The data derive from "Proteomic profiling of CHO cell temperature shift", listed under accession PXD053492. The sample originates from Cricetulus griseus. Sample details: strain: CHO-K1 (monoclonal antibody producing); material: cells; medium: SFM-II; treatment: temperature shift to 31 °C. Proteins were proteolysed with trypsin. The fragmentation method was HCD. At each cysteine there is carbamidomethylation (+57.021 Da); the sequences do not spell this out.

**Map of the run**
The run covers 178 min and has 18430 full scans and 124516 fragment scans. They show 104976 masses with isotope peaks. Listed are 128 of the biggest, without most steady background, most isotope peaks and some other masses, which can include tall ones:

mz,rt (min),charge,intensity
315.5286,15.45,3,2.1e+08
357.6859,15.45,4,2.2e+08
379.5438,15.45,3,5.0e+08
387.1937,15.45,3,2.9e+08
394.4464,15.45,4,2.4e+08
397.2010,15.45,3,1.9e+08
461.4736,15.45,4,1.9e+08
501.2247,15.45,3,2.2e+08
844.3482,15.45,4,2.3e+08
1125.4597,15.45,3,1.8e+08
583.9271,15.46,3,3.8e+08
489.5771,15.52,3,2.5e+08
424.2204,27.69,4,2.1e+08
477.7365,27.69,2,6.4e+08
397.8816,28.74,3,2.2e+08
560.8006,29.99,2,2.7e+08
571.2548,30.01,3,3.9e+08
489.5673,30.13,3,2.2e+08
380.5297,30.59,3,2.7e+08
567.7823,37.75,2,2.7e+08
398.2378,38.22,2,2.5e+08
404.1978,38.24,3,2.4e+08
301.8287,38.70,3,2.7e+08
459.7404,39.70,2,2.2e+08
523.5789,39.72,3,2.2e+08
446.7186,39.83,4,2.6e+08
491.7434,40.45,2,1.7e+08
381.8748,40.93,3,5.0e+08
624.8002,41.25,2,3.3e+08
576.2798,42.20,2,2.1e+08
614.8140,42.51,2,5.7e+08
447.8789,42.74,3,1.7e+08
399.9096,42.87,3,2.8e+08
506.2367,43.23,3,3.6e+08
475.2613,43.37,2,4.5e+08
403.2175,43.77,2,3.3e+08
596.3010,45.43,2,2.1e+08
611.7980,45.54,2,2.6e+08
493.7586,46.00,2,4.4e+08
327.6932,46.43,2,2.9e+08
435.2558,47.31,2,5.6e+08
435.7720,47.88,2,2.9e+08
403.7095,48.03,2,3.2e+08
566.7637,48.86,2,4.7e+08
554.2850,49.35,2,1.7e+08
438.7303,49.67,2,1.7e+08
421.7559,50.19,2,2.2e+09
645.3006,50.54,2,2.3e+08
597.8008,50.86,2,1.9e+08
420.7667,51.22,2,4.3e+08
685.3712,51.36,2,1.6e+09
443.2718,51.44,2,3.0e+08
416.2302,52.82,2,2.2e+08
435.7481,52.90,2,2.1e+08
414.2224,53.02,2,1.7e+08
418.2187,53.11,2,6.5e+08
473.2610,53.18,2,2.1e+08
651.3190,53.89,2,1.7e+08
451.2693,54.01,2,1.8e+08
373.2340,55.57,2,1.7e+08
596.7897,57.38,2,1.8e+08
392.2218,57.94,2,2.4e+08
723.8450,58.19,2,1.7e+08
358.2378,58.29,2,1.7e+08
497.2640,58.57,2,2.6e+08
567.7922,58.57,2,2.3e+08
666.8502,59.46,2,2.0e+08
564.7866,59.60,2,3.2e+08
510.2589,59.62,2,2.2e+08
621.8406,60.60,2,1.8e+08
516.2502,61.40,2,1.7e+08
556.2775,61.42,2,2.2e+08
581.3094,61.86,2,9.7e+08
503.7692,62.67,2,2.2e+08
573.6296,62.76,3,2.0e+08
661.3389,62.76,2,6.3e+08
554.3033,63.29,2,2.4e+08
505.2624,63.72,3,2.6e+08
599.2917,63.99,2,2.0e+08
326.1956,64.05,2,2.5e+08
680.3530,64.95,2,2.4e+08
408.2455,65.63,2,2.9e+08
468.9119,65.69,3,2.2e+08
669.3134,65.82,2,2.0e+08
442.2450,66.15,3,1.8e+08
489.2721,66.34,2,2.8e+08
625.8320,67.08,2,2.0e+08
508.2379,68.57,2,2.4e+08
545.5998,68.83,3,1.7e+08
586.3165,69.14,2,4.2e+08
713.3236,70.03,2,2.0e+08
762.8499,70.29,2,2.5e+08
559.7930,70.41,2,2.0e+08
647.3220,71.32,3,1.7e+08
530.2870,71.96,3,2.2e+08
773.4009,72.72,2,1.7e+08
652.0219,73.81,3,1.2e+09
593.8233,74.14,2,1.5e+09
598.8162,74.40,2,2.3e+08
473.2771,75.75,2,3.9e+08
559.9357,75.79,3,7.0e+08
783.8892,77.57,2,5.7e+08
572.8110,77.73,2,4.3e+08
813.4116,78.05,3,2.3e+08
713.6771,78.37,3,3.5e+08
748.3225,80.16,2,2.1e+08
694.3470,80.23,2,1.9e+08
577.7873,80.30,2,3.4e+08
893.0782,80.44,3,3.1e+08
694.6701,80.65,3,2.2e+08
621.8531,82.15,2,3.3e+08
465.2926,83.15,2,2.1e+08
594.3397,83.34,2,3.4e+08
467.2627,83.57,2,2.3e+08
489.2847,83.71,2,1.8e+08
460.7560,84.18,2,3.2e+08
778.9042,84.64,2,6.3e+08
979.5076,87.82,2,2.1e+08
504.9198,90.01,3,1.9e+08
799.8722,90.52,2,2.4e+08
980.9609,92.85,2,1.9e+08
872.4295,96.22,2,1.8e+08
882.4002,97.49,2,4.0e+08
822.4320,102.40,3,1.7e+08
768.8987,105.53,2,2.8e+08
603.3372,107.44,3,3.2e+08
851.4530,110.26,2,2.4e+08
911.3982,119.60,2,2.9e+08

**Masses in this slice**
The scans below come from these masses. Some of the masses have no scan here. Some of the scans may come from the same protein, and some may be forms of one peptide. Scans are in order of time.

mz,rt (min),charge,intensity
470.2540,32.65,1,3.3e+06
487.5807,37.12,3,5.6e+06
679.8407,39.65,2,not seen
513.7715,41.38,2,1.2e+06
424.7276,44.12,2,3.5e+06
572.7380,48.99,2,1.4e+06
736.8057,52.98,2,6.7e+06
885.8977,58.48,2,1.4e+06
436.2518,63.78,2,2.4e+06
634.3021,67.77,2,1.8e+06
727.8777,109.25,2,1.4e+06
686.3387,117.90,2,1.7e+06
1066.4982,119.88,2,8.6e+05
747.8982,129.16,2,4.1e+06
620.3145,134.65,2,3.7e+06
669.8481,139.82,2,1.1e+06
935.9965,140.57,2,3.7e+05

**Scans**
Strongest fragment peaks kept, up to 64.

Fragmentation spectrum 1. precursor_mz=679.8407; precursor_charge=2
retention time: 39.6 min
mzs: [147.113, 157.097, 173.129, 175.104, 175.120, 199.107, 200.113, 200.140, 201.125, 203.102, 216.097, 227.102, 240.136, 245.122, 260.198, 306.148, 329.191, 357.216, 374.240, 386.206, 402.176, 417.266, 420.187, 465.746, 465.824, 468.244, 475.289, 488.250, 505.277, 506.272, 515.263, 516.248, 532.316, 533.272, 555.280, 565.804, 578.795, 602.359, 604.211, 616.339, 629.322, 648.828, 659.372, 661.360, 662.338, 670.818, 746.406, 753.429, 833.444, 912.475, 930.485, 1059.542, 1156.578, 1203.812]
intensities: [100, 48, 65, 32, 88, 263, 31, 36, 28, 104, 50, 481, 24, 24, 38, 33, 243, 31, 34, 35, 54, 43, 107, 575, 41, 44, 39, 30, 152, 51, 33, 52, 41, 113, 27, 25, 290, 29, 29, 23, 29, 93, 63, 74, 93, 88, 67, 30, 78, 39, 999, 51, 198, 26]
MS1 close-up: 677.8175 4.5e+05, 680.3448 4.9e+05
Explained peaks: 147.113 y1, 260.198 y2, 602.359 y6, 659.372 y7, 746.406 y8, 833.444 y9, 930.485 y10, 465.746 y10²⁺, 1059.542 y11, 1156.578 y12, 578.795 y12²⁺, 629.322 y13²⁺, 203.102 b2, 912.475 y10-H2O, 175.104 a2, 173.129 internal-SL-CO, 199.107 internal-TP, 201.125 internal-SL, 227.102 internal-PE, 200.113 internal-TP isotope
Peptide: TTPEPSSGPSASLK, high

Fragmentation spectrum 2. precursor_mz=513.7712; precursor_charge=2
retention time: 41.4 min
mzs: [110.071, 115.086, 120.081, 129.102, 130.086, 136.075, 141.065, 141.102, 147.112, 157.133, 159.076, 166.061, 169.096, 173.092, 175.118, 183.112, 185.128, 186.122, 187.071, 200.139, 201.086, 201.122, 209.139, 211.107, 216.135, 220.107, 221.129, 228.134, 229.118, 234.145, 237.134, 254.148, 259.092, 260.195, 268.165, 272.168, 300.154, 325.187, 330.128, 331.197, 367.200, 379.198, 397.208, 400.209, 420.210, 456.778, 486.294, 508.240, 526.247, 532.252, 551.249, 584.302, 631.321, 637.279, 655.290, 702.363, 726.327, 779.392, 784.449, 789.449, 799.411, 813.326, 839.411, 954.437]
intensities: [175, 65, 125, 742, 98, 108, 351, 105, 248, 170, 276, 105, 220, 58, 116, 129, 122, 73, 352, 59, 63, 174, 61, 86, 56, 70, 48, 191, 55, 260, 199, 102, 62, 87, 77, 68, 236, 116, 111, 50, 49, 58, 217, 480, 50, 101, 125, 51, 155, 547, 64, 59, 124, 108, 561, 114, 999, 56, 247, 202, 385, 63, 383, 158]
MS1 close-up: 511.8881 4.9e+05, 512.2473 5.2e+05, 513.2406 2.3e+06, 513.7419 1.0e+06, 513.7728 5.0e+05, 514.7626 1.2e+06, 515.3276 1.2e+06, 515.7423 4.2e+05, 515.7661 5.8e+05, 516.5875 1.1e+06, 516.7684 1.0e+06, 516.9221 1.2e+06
Explained peaks: 147.112 y1, 532.252 y5, 631.321 y6, 702.363 y7, 799.411 y8, 400.209 y8²⁺, 228.134 b2, 325.187 b3, 129.102 y1-H2O, 130.086 y1-NH3, 186.122 y2-H2O, 211.107 b2-NH3, 379.198 b4-NH3, 200.139 a2, 268.165 internal-PAV
Peptide: LNPAVPCAGK, high

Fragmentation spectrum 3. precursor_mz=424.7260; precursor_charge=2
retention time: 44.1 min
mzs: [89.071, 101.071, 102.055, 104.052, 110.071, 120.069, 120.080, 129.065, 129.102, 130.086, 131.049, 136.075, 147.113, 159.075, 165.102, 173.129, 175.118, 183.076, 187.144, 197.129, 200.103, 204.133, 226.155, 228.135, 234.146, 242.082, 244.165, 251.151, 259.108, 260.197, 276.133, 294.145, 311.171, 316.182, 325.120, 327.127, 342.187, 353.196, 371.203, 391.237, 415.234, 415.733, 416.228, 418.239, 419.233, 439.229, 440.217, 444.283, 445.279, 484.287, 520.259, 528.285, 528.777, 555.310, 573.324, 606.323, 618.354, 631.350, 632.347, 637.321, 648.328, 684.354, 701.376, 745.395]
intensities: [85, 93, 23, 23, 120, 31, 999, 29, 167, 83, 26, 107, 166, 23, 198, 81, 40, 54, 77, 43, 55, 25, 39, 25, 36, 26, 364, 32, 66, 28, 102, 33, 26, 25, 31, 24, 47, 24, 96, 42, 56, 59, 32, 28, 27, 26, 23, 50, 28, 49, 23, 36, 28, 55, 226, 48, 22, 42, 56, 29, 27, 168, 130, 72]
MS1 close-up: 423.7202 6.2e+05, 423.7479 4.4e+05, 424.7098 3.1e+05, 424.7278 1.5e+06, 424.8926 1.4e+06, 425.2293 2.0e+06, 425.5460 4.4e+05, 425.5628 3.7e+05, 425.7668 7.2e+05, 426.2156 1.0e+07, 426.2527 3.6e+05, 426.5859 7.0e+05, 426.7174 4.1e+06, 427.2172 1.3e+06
Explained peaks: 147.113 y1, 244.165 y2, 444.283 y4, 573.324 y5, 701.376 y6, 276.133 b2, 129.102 y1-H2O, 130.086 y1-NH3, 226.155 y2-H2O, 555.310 y5-H2O, 684.354 y6-NH3, 342.187 y6-H2O²⁺, 259.108 b2-NH3, 101.071 immonium Q, 102.055 immonium E, 120.080 immonium F
Peptide: FQESLPK, high
Probable second peptide in the scan: AQQSLNFIHSK (3+, m/z 424.89): 200.103 b2, 234.146 y2, 371.203 y3, 484.287 y4, 631.350 y5, 745.395 y6

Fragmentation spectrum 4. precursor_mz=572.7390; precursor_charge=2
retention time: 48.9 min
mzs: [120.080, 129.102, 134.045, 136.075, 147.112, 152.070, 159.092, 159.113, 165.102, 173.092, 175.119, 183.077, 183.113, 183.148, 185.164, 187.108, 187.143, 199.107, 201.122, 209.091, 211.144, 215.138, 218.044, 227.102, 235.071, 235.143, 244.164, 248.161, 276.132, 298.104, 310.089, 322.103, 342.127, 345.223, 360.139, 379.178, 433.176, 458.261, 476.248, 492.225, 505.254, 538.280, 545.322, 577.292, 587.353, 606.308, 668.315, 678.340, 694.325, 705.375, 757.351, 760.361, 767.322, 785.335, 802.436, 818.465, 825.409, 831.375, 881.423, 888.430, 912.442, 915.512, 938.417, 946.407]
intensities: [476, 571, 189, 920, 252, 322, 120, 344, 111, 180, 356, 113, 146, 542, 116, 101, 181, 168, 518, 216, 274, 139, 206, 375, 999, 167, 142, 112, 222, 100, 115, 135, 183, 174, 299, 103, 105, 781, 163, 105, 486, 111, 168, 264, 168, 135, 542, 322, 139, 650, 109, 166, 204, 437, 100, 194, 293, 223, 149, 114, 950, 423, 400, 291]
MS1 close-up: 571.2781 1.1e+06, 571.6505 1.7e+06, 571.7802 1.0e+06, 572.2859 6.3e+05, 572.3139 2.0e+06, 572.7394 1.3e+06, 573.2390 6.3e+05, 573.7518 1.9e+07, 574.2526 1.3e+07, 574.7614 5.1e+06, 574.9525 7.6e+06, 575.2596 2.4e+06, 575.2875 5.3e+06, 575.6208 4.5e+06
Explained peaks: 134.045 y1, 360.139 y3, 215.138 b2, 538.280 b4, 785.335 b6, 342.127 y3-H2O, 767.322 b6-H2O, 187.143 a2, 159.092 immonium W
Peptide: LTWHSCPED, low

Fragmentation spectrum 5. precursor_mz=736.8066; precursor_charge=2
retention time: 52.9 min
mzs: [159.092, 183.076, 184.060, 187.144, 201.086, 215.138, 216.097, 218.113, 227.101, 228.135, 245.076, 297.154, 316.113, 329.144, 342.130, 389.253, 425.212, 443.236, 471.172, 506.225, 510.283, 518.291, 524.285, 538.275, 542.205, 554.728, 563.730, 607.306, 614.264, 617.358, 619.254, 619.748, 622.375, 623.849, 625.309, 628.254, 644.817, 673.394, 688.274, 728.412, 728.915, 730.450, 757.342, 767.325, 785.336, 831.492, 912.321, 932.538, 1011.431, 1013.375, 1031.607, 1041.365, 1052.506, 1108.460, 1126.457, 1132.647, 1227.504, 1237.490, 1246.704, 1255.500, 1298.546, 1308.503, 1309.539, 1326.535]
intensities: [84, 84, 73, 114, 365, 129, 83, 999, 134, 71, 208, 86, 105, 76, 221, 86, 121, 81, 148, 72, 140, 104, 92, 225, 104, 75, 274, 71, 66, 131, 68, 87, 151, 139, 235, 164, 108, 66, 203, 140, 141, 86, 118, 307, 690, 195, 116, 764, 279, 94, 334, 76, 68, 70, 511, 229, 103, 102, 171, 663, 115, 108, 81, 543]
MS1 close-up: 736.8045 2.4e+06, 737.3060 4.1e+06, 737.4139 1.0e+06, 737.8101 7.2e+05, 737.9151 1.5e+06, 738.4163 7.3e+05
Explained peaks: 218.113 y2, 688.274 y6, 215.138 b2, 538.275 b4, 625.309 b5, 785.336 b6, 1011.431 b8, 1126.457 b9, 563.730 b9²⁺, 1255.500 b10, 628.254 b10²⁺, 1326.535 b11, 201.086 y2-NH3, 329.144 y3-H2O, 767.325 b6-H2O, 554.728 b9-H2O²⁺, 1237.490 b10-H2O, 619.254 b10-H2O²⁺, 187.144 a2, 510.283 a4, 757.342 a6, 1227.504 a10, 1298.546 a11, 227.101 internal-PE, 245.076 internal-ED, 316.113 internal-DEA, 342.130 internal-PED, 471.172 internal-PEDE, 542.205 internal-PEDEA, 159.092 immonium W
Peptide: LTWHSCPEDEAQ, high
Probable second peptide in the scan: AGVNTVTTLVENKK (2+, m/z 737.41): 228.135 b3, 518.291 y4, 617.358 y5, 831.492 y7, 932.538 y8, 1031.607 y9, 1132.647 y10

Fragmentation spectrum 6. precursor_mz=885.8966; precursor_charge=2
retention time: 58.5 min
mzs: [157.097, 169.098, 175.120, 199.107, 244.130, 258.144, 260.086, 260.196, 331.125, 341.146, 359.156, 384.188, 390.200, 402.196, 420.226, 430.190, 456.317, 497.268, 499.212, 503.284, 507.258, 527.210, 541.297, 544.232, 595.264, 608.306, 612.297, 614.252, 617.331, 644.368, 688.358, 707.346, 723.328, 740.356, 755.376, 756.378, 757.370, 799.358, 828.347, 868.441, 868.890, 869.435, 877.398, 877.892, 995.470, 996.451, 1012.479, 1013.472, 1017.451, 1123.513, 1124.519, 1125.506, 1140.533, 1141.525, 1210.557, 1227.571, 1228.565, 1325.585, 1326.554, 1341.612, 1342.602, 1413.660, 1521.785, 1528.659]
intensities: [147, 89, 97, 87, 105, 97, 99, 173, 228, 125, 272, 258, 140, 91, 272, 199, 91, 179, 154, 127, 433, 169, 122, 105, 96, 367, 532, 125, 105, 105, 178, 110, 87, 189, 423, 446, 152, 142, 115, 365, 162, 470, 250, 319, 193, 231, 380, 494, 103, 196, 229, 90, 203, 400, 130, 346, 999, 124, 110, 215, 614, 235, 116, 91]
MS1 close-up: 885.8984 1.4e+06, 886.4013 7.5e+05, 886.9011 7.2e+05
Explained peaks: 260.196 y2, 420.226 y3, 507.258 y4, 608.306 y5, 755.376 y6, 1012.479 y8, 1140.533 y9, 1227.571 y10, 1341.612 y11, 157.097 b2, 244.130 b3, 359.156 b4, 430.190 b5, 544.232 b6, 1123.513 y9-NH3, 341.146 b4-H2O, 527.210 b6-NH3, 402.196 a5, 877.398 prec-NH3²⁺, 260.086 internal-GSD, 331.125 internal-GSDA, 877.892 prec-NH3²⁺ isotope, 1124.519 y9-NH3 isotope
Peptide: VGSDANSQQEFTSCLK, high

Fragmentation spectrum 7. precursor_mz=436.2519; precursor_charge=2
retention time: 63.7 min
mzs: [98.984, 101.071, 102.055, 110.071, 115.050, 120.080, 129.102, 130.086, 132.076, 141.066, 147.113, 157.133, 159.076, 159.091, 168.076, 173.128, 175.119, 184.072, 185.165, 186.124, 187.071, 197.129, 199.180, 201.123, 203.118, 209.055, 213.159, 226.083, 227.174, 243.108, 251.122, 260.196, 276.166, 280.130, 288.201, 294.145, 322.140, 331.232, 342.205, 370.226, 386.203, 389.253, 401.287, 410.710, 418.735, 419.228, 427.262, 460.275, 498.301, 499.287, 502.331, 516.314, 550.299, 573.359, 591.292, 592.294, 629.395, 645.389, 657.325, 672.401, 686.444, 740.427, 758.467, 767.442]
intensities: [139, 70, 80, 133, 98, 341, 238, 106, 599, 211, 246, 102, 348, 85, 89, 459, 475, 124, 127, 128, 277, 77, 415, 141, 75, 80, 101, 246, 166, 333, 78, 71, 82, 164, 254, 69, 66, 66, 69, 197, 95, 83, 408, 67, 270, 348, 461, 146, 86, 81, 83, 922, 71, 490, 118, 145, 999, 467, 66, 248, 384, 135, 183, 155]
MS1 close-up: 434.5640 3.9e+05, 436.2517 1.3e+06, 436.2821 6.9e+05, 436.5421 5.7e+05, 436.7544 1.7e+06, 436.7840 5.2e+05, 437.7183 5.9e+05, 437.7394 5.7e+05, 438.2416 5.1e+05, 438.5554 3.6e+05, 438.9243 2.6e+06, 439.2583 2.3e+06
Explained peaks: 175.119 y1, 288.201 y2, 401.287 y3, 516.314 y4, 629.395 y5, 243.108 b2, 498.301 y4-H2O, 499.287 y4-NH3, 740.427 y6-NH3, 370.226 y6-H2O²⁺, 226.083 b2-NH3, 101.071 immonium Q
Peptide: NQLDLLR, high

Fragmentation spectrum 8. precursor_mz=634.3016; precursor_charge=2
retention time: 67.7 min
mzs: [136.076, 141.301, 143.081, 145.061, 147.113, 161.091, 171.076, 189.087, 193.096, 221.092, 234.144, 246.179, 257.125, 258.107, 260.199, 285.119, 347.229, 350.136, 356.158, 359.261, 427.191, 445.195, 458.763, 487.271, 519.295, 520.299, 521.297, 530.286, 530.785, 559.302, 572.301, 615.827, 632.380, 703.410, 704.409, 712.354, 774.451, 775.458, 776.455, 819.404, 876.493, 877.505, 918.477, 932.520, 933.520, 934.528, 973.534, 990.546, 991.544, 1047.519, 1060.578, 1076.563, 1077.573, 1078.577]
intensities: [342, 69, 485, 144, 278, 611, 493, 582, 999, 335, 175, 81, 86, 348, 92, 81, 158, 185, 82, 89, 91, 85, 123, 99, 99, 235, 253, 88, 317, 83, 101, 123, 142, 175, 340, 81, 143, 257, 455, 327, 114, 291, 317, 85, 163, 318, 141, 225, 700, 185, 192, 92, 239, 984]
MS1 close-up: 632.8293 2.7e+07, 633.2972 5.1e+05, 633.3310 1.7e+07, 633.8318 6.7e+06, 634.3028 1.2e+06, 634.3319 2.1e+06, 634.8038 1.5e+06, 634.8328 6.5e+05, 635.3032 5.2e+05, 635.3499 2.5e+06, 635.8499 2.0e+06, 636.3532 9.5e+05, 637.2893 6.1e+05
Explained peaks: 147.113 y1, 234.144 y2, 347.229 y3, 819.404 y7, 918.477 y8, 1047.519 y9, 221.092 b2, 350.136 b3, 193.096 a2, 136.076 immonium Y
Peptide: GYEVDEDIISK, high

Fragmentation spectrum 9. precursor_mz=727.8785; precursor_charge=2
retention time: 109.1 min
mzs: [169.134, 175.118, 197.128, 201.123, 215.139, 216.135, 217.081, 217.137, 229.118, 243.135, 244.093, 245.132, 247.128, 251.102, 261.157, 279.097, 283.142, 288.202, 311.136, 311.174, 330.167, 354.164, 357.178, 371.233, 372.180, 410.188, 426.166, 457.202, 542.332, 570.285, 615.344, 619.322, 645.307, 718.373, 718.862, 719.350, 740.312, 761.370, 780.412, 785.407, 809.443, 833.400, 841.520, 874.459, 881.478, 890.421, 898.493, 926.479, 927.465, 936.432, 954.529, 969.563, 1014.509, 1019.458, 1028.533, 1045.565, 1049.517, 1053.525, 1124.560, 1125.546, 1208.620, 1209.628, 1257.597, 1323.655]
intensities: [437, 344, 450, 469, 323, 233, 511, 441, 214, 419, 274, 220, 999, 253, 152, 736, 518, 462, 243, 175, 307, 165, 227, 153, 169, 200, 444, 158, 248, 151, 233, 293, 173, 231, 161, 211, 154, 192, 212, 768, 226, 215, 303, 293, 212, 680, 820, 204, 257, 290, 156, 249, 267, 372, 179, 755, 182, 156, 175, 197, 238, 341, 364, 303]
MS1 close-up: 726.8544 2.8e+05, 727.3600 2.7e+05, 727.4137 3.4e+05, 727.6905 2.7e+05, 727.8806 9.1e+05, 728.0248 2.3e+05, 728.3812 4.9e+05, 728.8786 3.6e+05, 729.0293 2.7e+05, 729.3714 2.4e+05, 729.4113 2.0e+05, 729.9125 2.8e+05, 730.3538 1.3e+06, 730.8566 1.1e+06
Explained peaks: 247.128 y2, 410.188 y3, 216.135 b2, 542.332 b5, 785.407 b7, 898.493 b8, 1045.565 b9, 1208.620 b10, 1323.655 b11, 229.118 y2-H2O, 881.478 b8-NH3, 1028.533 b9-NH3, 718.862 prec-H2O²⁺, 719.350 prec-NH3²⁺, 357.178 internal-NEI, 426.166 internal-FYD, 457.202 internal-NVNE, 1209.628 b10 isotope
Peptide: SKINVNEIFYDL, high

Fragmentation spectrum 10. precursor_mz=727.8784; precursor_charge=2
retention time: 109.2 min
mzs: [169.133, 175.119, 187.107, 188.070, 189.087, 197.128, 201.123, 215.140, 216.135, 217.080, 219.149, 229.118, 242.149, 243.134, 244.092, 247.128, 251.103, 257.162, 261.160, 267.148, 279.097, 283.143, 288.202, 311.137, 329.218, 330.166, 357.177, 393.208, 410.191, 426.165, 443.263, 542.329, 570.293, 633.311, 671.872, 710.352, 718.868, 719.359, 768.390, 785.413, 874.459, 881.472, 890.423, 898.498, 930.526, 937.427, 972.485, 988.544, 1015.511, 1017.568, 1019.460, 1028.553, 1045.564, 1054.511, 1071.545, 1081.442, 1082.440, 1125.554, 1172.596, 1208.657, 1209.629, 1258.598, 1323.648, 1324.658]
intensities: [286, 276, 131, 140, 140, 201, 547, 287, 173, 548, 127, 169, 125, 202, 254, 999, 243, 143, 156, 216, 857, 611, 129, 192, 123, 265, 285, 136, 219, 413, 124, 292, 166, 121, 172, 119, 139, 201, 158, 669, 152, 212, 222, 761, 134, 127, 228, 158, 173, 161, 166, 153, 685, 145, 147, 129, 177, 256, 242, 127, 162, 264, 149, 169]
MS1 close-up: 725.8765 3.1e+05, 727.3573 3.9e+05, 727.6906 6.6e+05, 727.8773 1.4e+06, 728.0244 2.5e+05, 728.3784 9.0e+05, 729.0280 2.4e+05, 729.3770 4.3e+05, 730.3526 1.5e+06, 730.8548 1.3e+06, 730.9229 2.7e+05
The same precursor as scan 9 and at about the same time. Shared peaks include scan 9's b2, b5, b7, b8, b9, b11, y2 and y3.
Explained peaks: 247.128 y2, 410.191 y3, 216.135 b2, 329.218 b3, 443.263 b4, 542.329 b5, 785.413 b7, 393.208 b7²⁺, 898.498 b8, 1045.564 b9, 1323.648 b11, 229.118 y2-H2O, 768.390 b7-NH3, 881.472 b8-NH3, 1028.553 b9-NH3, 1017.568 a9, 718.868 prec-H2O²⁺, 719.359 prec-NH3²⁺, 357.177 internal-NEI, 426.165 internal-FYD, 1324.658 b11 isotope
Peptide: SKINVNEIFYDL, high

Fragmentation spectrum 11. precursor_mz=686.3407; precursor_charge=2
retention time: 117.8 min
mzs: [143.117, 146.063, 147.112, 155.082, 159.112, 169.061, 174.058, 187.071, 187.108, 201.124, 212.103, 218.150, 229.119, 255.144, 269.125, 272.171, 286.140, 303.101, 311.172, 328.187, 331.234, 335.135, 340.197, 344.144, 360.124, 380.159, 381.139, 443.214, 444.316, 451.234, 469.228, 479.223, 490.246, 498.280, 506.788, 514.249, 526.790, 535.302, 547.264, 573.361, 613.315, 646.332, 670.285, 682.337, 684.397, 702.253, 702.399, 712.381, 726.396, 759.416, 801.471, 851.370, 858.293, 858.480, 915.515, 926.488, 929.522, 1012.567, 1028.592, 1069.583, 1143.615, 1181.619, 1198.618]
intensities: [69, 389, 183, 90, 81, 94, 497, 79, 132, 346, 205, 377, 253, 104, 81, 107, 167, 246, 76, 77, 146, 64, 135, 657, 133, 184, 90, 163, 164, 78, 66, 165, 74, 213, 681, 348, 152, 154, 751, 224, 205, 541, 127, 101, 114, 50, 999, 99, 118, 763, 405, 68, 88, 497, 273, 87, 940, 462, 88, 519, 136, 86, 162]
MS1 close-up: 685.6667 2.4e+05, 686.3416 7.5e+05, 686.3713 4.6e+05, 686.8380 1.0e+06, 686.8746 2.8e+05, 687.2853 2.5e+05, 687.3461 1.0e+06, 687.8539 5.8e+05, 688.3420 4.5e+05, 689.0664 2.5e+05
Explained peaks: 147.112 y1, 218.150 y2, 331.234 y3, 444.316 y4, 573.361 y5, 702.399 y6, 801.471 y7, 915.515 y8, 1012.567 y9, 506.788 y9²⁺, 1069.583 y10, 535.302 y10²⁺, 1198.618 y11, 174.058 b1, 303.101 b2, 360.124 b3, 670.285 b6, 201.124 y2-NH3, 684.397 y6-H2O, 498.280 y9-NH3²⁺, 526.790 y10-NH3²⁺, 1181.619 y11-NH3, 146.063 a1, 155.082 internal-GP, 169.061 internal-EG-H2O, 187.071 internal-EG, 212.103 internal-PN, 269.125 internal-GPN, 311.172 internal-PNV, 682.337 internal-PNVEEL
Peptide: [Acetyl]-MEGPNVEELLAK, high
Probable second peptide in the scan: DLDVAVLVGSMPR (2+, m/z 686.36): 229.119 b2, 272.171 y2, 344.144 b3, 443.214 b4, 490.246 y4, 514.249 b5, 547.264 y5, 613.315 b6, 646.332 y6, 759.416 y7, 858.480 y8, 929.522 y9, 1028.592 y10, 1143.615 y11

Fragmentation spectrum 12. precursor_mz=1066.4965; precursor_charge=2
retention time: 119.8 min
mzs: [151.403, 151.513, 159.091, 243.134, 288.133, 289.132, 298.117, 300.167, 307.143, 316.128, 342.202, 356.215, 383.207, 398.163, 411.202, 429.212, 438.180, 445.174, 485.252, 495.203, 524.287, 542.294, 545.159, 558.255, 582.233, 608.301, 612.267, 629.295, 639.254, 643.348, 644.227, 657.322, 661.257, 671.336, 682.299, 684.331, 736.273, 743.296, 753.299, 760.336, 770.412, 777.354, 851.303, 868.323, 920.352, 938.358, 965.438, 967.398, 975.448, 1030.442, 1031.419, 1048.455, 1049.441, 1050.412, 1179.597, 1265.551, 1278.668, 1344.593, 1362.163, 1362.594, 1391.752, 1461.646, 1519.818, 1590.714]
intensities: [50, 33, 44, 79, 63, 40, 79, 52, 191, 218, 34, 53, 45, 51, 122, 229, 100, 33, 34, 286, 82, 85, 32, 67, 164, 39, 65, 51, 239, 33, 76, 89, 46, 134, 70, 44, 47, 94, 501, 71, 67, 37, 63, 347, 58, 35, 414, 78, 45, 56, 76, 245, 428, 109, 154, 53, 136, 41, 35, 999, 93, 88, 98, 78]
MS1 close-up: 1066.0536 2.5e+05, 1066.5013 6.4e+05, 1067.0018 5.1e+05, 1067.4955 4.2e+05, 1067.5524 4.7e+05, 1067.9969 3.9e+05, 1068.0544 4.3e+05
Explained peaks: 608.301 y5, 965.438 y8, 1265.551 y12, 1362.594 y13, 1461.646 y14, 1590.714 y15, 316.128 b2, 429.212 b3, 542.294 b4, 671.336 b5, 770.412 b6, 1344.593 y13-H2O, 298.117 b2-H2O, 411.202 b3-H2O, 524.287 b4-H2O, 288.133 a2, 342.202 internal-IEV, 356.215 internal-LIE, 398.163 internal-PGGAD, 159.091 immonium W
Peptide: EWLIEVPGGADPMEDQFAK, fairly high

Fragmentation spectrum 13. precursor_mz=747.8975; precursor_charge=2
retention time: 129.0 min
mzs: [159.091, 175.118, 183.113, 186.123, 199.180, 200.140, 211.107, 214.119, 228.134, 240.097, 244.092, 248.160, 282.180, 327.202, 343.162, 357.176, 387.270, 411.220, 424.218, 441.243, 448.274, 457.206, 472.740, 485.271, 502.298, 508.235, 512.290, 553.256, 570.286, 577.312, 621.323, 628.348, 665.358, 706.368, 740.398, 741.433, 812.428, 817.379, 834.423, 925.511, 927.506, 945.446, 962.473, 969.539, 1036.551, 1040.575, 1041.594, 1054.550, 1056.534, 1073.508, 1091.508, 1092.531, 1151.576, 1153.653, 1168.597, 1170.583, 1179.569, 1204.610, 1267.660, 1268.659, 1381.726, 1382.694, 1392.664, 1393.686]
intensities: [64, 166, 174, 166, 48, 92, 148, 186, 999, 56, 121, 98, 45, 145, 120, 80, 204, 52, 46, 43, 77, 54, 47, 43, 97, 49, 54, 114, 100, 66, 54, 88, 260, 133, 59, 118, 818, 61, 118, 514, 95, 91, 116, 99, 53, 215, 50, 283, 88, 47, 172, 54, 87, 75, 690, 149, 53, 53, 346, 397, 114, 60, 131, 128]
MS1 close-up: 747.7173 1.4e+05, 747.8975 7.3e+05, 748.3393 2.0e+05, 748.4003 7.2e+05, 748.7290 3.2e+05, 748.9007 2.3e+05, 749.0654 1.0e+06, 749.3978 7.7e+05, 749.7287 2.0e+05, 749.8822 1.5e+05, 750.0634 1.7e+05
Explained peaks: 175.118 y1, 387.270 y3, 502.298 y4, 665.358 y5, 812.428 y6, 925.511 y7, 1054.550 y8, 1168.597 y9, 1267.660 y10, 228.134 b2, 327.202 b3, 441.243 b4, 570.286 b5, 485.271 y4-NH3, 1036.551 y8-H2O, 1151.576 y9-NH3, 211.107 b2-NH3, 424.218 b4-NH3, 553.256 b5-NH3, 1091.508 b9-NH3, 200.140 a2, 186.123 internal-NV-CO, 214.119 internal-NV, 244.092 internal-NE, 343.162 internal-VNE, 357.176 internal-NEI, 457.206 internal-NVNE, 1268.659 y10 isotope
Peptide: INVNEIFYDLVR, high
Probable second peptide in the scan: KTPMGIILDALEQQEESITK (3+, m/z 748.73): 248.160 y2, 448.274 y4, 628.348 b6, 741.433 b7, 834.423 y7, 962.473 y8, 969.539 b9, 1040.575 b10, 1204.610 y10

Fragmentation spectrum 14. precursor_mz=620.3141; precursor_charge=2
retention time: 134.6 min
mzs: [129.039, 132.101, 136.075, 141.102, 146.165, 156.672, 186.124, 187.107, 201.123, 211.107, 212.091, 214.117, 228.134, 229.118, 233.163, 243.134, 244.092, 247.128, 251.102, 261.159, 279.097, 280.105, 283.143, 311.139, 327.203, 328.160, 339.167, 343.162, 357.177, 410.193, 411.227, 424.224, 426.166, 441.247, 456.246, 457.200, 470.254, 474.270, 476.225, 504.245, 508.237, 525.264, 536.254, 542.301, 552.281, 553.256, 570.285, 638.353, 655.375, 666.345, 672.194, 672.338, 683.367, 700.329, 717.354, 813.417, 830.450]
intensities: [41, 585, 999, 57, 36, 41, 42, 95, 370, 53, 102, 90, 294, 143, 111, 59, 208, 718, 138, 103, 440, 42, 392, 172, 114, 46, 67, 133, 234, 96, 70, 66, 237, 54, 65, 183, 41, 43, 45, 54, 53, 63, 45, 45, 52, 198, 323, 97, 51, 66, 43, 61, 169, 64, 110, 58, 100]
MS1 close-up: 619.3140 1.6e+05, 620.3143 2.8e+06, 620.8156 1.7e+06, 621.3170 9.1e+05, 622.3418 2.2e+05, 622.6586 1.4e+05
Compared with scan 10, the neutral mass is about 215.13 Da lighter. The peaks in common include scan 10's y2 and y3. Shifted by that mass: scan 10's b4 to 228.134 (b2 here), b5 to 327.203 (b3 here), b7 to 570.285 (b5 here), b8 to 683.367 (b6 here), b9 to 830.450 (b7 here).
Explained peaks: 132.101 y1, 247.128 y2, 410.193 y3, 228.134 b2, 327.203 b3, 441.247 b4, 570.285 b5, 683.367 b6, 830.450 b7, 229.118 y2-H2O, 211.107 b2-NH3, 424.224 b4-NH3, 552.281 b5-H2O, 553.256 b5-NH3, 666.345 b6-NH3, 813.417 b7-NH3, 655.375 a6, 186.124 internal-NV-CO, 214.117 internal-NV, 233.163 internal-IF-CO, 243.134 internal-EI, 244.092 internal-NE, 251.102 internal-YD-CO, 261.159 internal-IF, 279.097 internal-YD, 283.143 internal-FY-CO, 311.139 internal-FY, 328.160 internal-NVN, 339.167 internal-NEI-H2O, 343.162 internal-VNE, 357.177 internal-NEI, 426.166 internal-FYD, 456.246 internal-VNEI, 504.245 internal-NEIF, 136.075 immonium Y
Peptide: INVNEIFYDL, high

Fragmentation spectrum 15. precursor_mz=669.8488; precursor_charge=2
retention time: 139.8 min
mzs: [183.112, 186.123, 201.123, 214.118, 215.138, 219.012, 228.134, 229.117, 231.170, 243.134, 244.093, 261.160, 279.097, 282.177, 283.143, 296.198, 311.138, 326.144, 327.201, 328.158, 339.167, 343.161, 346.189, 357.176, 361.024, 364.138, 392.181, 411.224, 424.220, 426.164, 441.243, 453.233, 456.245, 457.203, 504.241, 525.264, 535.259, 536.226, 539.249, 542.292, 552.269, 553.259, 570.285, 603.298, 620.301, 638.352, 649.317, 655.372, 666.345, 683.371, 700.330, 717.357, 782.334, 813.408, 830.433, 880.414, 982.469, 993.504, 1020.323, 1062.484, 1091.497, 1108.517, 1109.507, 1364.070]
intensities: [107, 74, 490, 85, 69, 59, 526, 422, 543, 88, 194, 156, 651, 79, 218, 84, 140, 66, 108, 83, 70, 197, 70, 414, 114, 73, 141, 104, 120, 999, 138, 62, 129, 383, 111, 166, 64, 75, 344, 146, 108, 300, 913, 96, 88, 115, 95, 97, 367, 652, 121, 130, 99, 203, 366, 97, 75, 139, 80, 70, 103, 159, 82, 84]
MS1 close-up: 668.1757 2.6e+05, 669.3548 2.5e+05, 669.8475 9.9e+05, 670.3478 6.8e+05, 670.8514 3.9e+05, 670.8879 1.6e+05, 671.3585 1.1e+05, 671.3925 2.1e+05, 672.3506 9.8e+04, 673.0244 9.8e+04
Relative to scan 14, the neutral mass is about 99.07 Da heavier. Shared peaks include scan 14's b2, b3, b4, b5, b6 and b7. Moved by the same mass: scan 14's y1 to 231.170 (y2 here).
Explained peaks: 231.170 y2, 228.134 b2, 327.201 b3, 441.243 b4, 570.285 b5, 683.371 b6, 830.433 b7, 993.504 b8, 1108.517 b9, 424.220 b4-NH3, 552.269 b5-H2O, 553.259 b5-NH3, 666.345 b6-NH3, 813.408 b7-NH3, 1091.497 b9-NH3, 542.292 a5, 655.372 a6, 328.158 internal-NVN, 339.167 internal-NEI-H2O, 343.161 internal-VNE, 357.176 internal-NEI, 392.181 internal-YDL, 426.164 internal-FYD, 456.245 internal-VNEI, 457.203 internal-NVNE, 504.241 internal-NEIF, 539.249 internal-IFYD
Peptide: INVNEIFYDLV, high

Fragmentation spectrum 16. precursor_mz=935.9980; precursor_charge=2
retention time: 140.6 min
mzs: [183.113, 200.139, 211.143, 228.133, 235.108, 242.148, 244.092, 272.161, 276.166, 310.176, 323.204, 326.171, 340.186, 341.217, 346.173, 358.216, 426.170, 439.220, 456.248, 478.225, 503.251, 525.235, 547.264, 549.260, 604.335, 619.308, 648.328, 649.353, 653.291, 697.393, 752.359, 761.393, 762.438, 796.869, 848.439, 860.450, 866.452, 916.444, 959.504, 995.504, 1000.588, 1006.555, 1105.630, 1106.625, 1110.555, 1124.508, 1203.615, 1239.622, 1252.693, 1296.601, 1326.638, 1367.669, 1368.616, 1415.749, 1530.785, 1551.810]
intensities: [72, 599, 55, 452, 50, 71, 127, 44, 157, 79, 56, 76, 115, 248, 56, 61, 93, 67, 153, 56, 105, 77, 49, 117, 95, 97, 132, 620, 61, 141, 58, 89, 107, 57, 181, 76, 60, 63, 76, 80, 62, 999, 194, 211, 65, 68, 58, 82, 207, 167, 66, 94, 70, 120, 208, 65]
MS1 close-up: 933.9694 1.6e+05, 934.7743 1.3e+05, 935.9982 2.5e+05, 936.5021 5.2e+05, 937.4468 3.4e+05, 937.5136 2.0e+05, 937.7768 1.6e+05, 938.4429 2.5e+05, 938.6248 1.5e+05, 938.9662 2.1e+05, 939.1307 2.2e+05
Explained peaks: 310.176 y2, 439.220 y3, 649.353 y5, 762.438 y6, 1006.555 y8, 1105.630 y9, 1252.693 y10, 1415.749 y11, 1530.785 y12, 228.133 b2, 341.217 b3, 456.248 b4, 619.308 b5, 323.204 b3-H2O, 200.139 a2, 211.143 internal-LP, 340.186 internal-PLE, 503.251 internal-PLEY, 525.235 internal-DYFV, 697.393 internal-PFLPLE, 1106.625 y9 isotope
Peptide: NLIDYFVPFLPLEYK, high

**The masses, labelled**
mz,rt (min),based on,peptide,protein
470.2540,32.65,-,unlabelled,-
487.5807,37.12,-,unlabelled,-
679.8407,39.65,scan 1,TTPEPSSGPSASLK,Ints12
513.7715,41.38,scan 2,LNPAVPCAGK,Nek9
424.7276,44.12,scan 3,FQESLPK,Rrs1
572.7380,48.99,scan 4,LTWHSCPED (uncertain),"Cbx3, if the peptide is right"
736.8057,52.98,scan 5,LTWHSCPEDEAQ,Cbx3
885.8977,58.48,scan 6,VGSDANSQQEFTSCLK,PEX19
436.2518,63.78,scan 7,NQLDLLR,Rrs1
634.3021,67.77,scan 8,GYEVDEDIISK,Tor1a
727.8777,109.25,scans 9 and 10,SKINVNEIFYDL,Rap1a
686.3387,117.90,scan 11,[Acetyl]-MEGPNVEELLAK,Rrs1
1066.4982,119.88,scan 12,EWLIEVPGGADPMEDQFAK,Rrs1
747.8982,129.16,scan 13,INVNEIFYDLVR,Rap1a
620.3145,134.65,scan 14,INVNEIFYDL,Rap1a
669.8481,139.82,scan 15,INVNEIFYDLV,Rap1a
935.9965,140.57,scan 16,NLIDYFVPFLPLEYK,Tor1a

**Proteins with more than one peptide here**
- Scans 3, 7, 11 and 12: 4 peptides of Ribosome biogenesis regulatory protein (Rrs1, A0A8C2LF67). These scans cover residues 1-12, 155-173, 235-241 and 267-273 of its 365 residues.
- Scans 8 and 16: 2 peptides of Torsin (Tor1a, G3IGZ7). These scans cover residues 262-276 and 290-300 of its 333 residues.
- Scans 9, 10, 13, 14 and 15: 4 peptides of small monomeric GTPase (Rap1a, G3IBI0). These scans cover residues 150-163 of its 184 residues.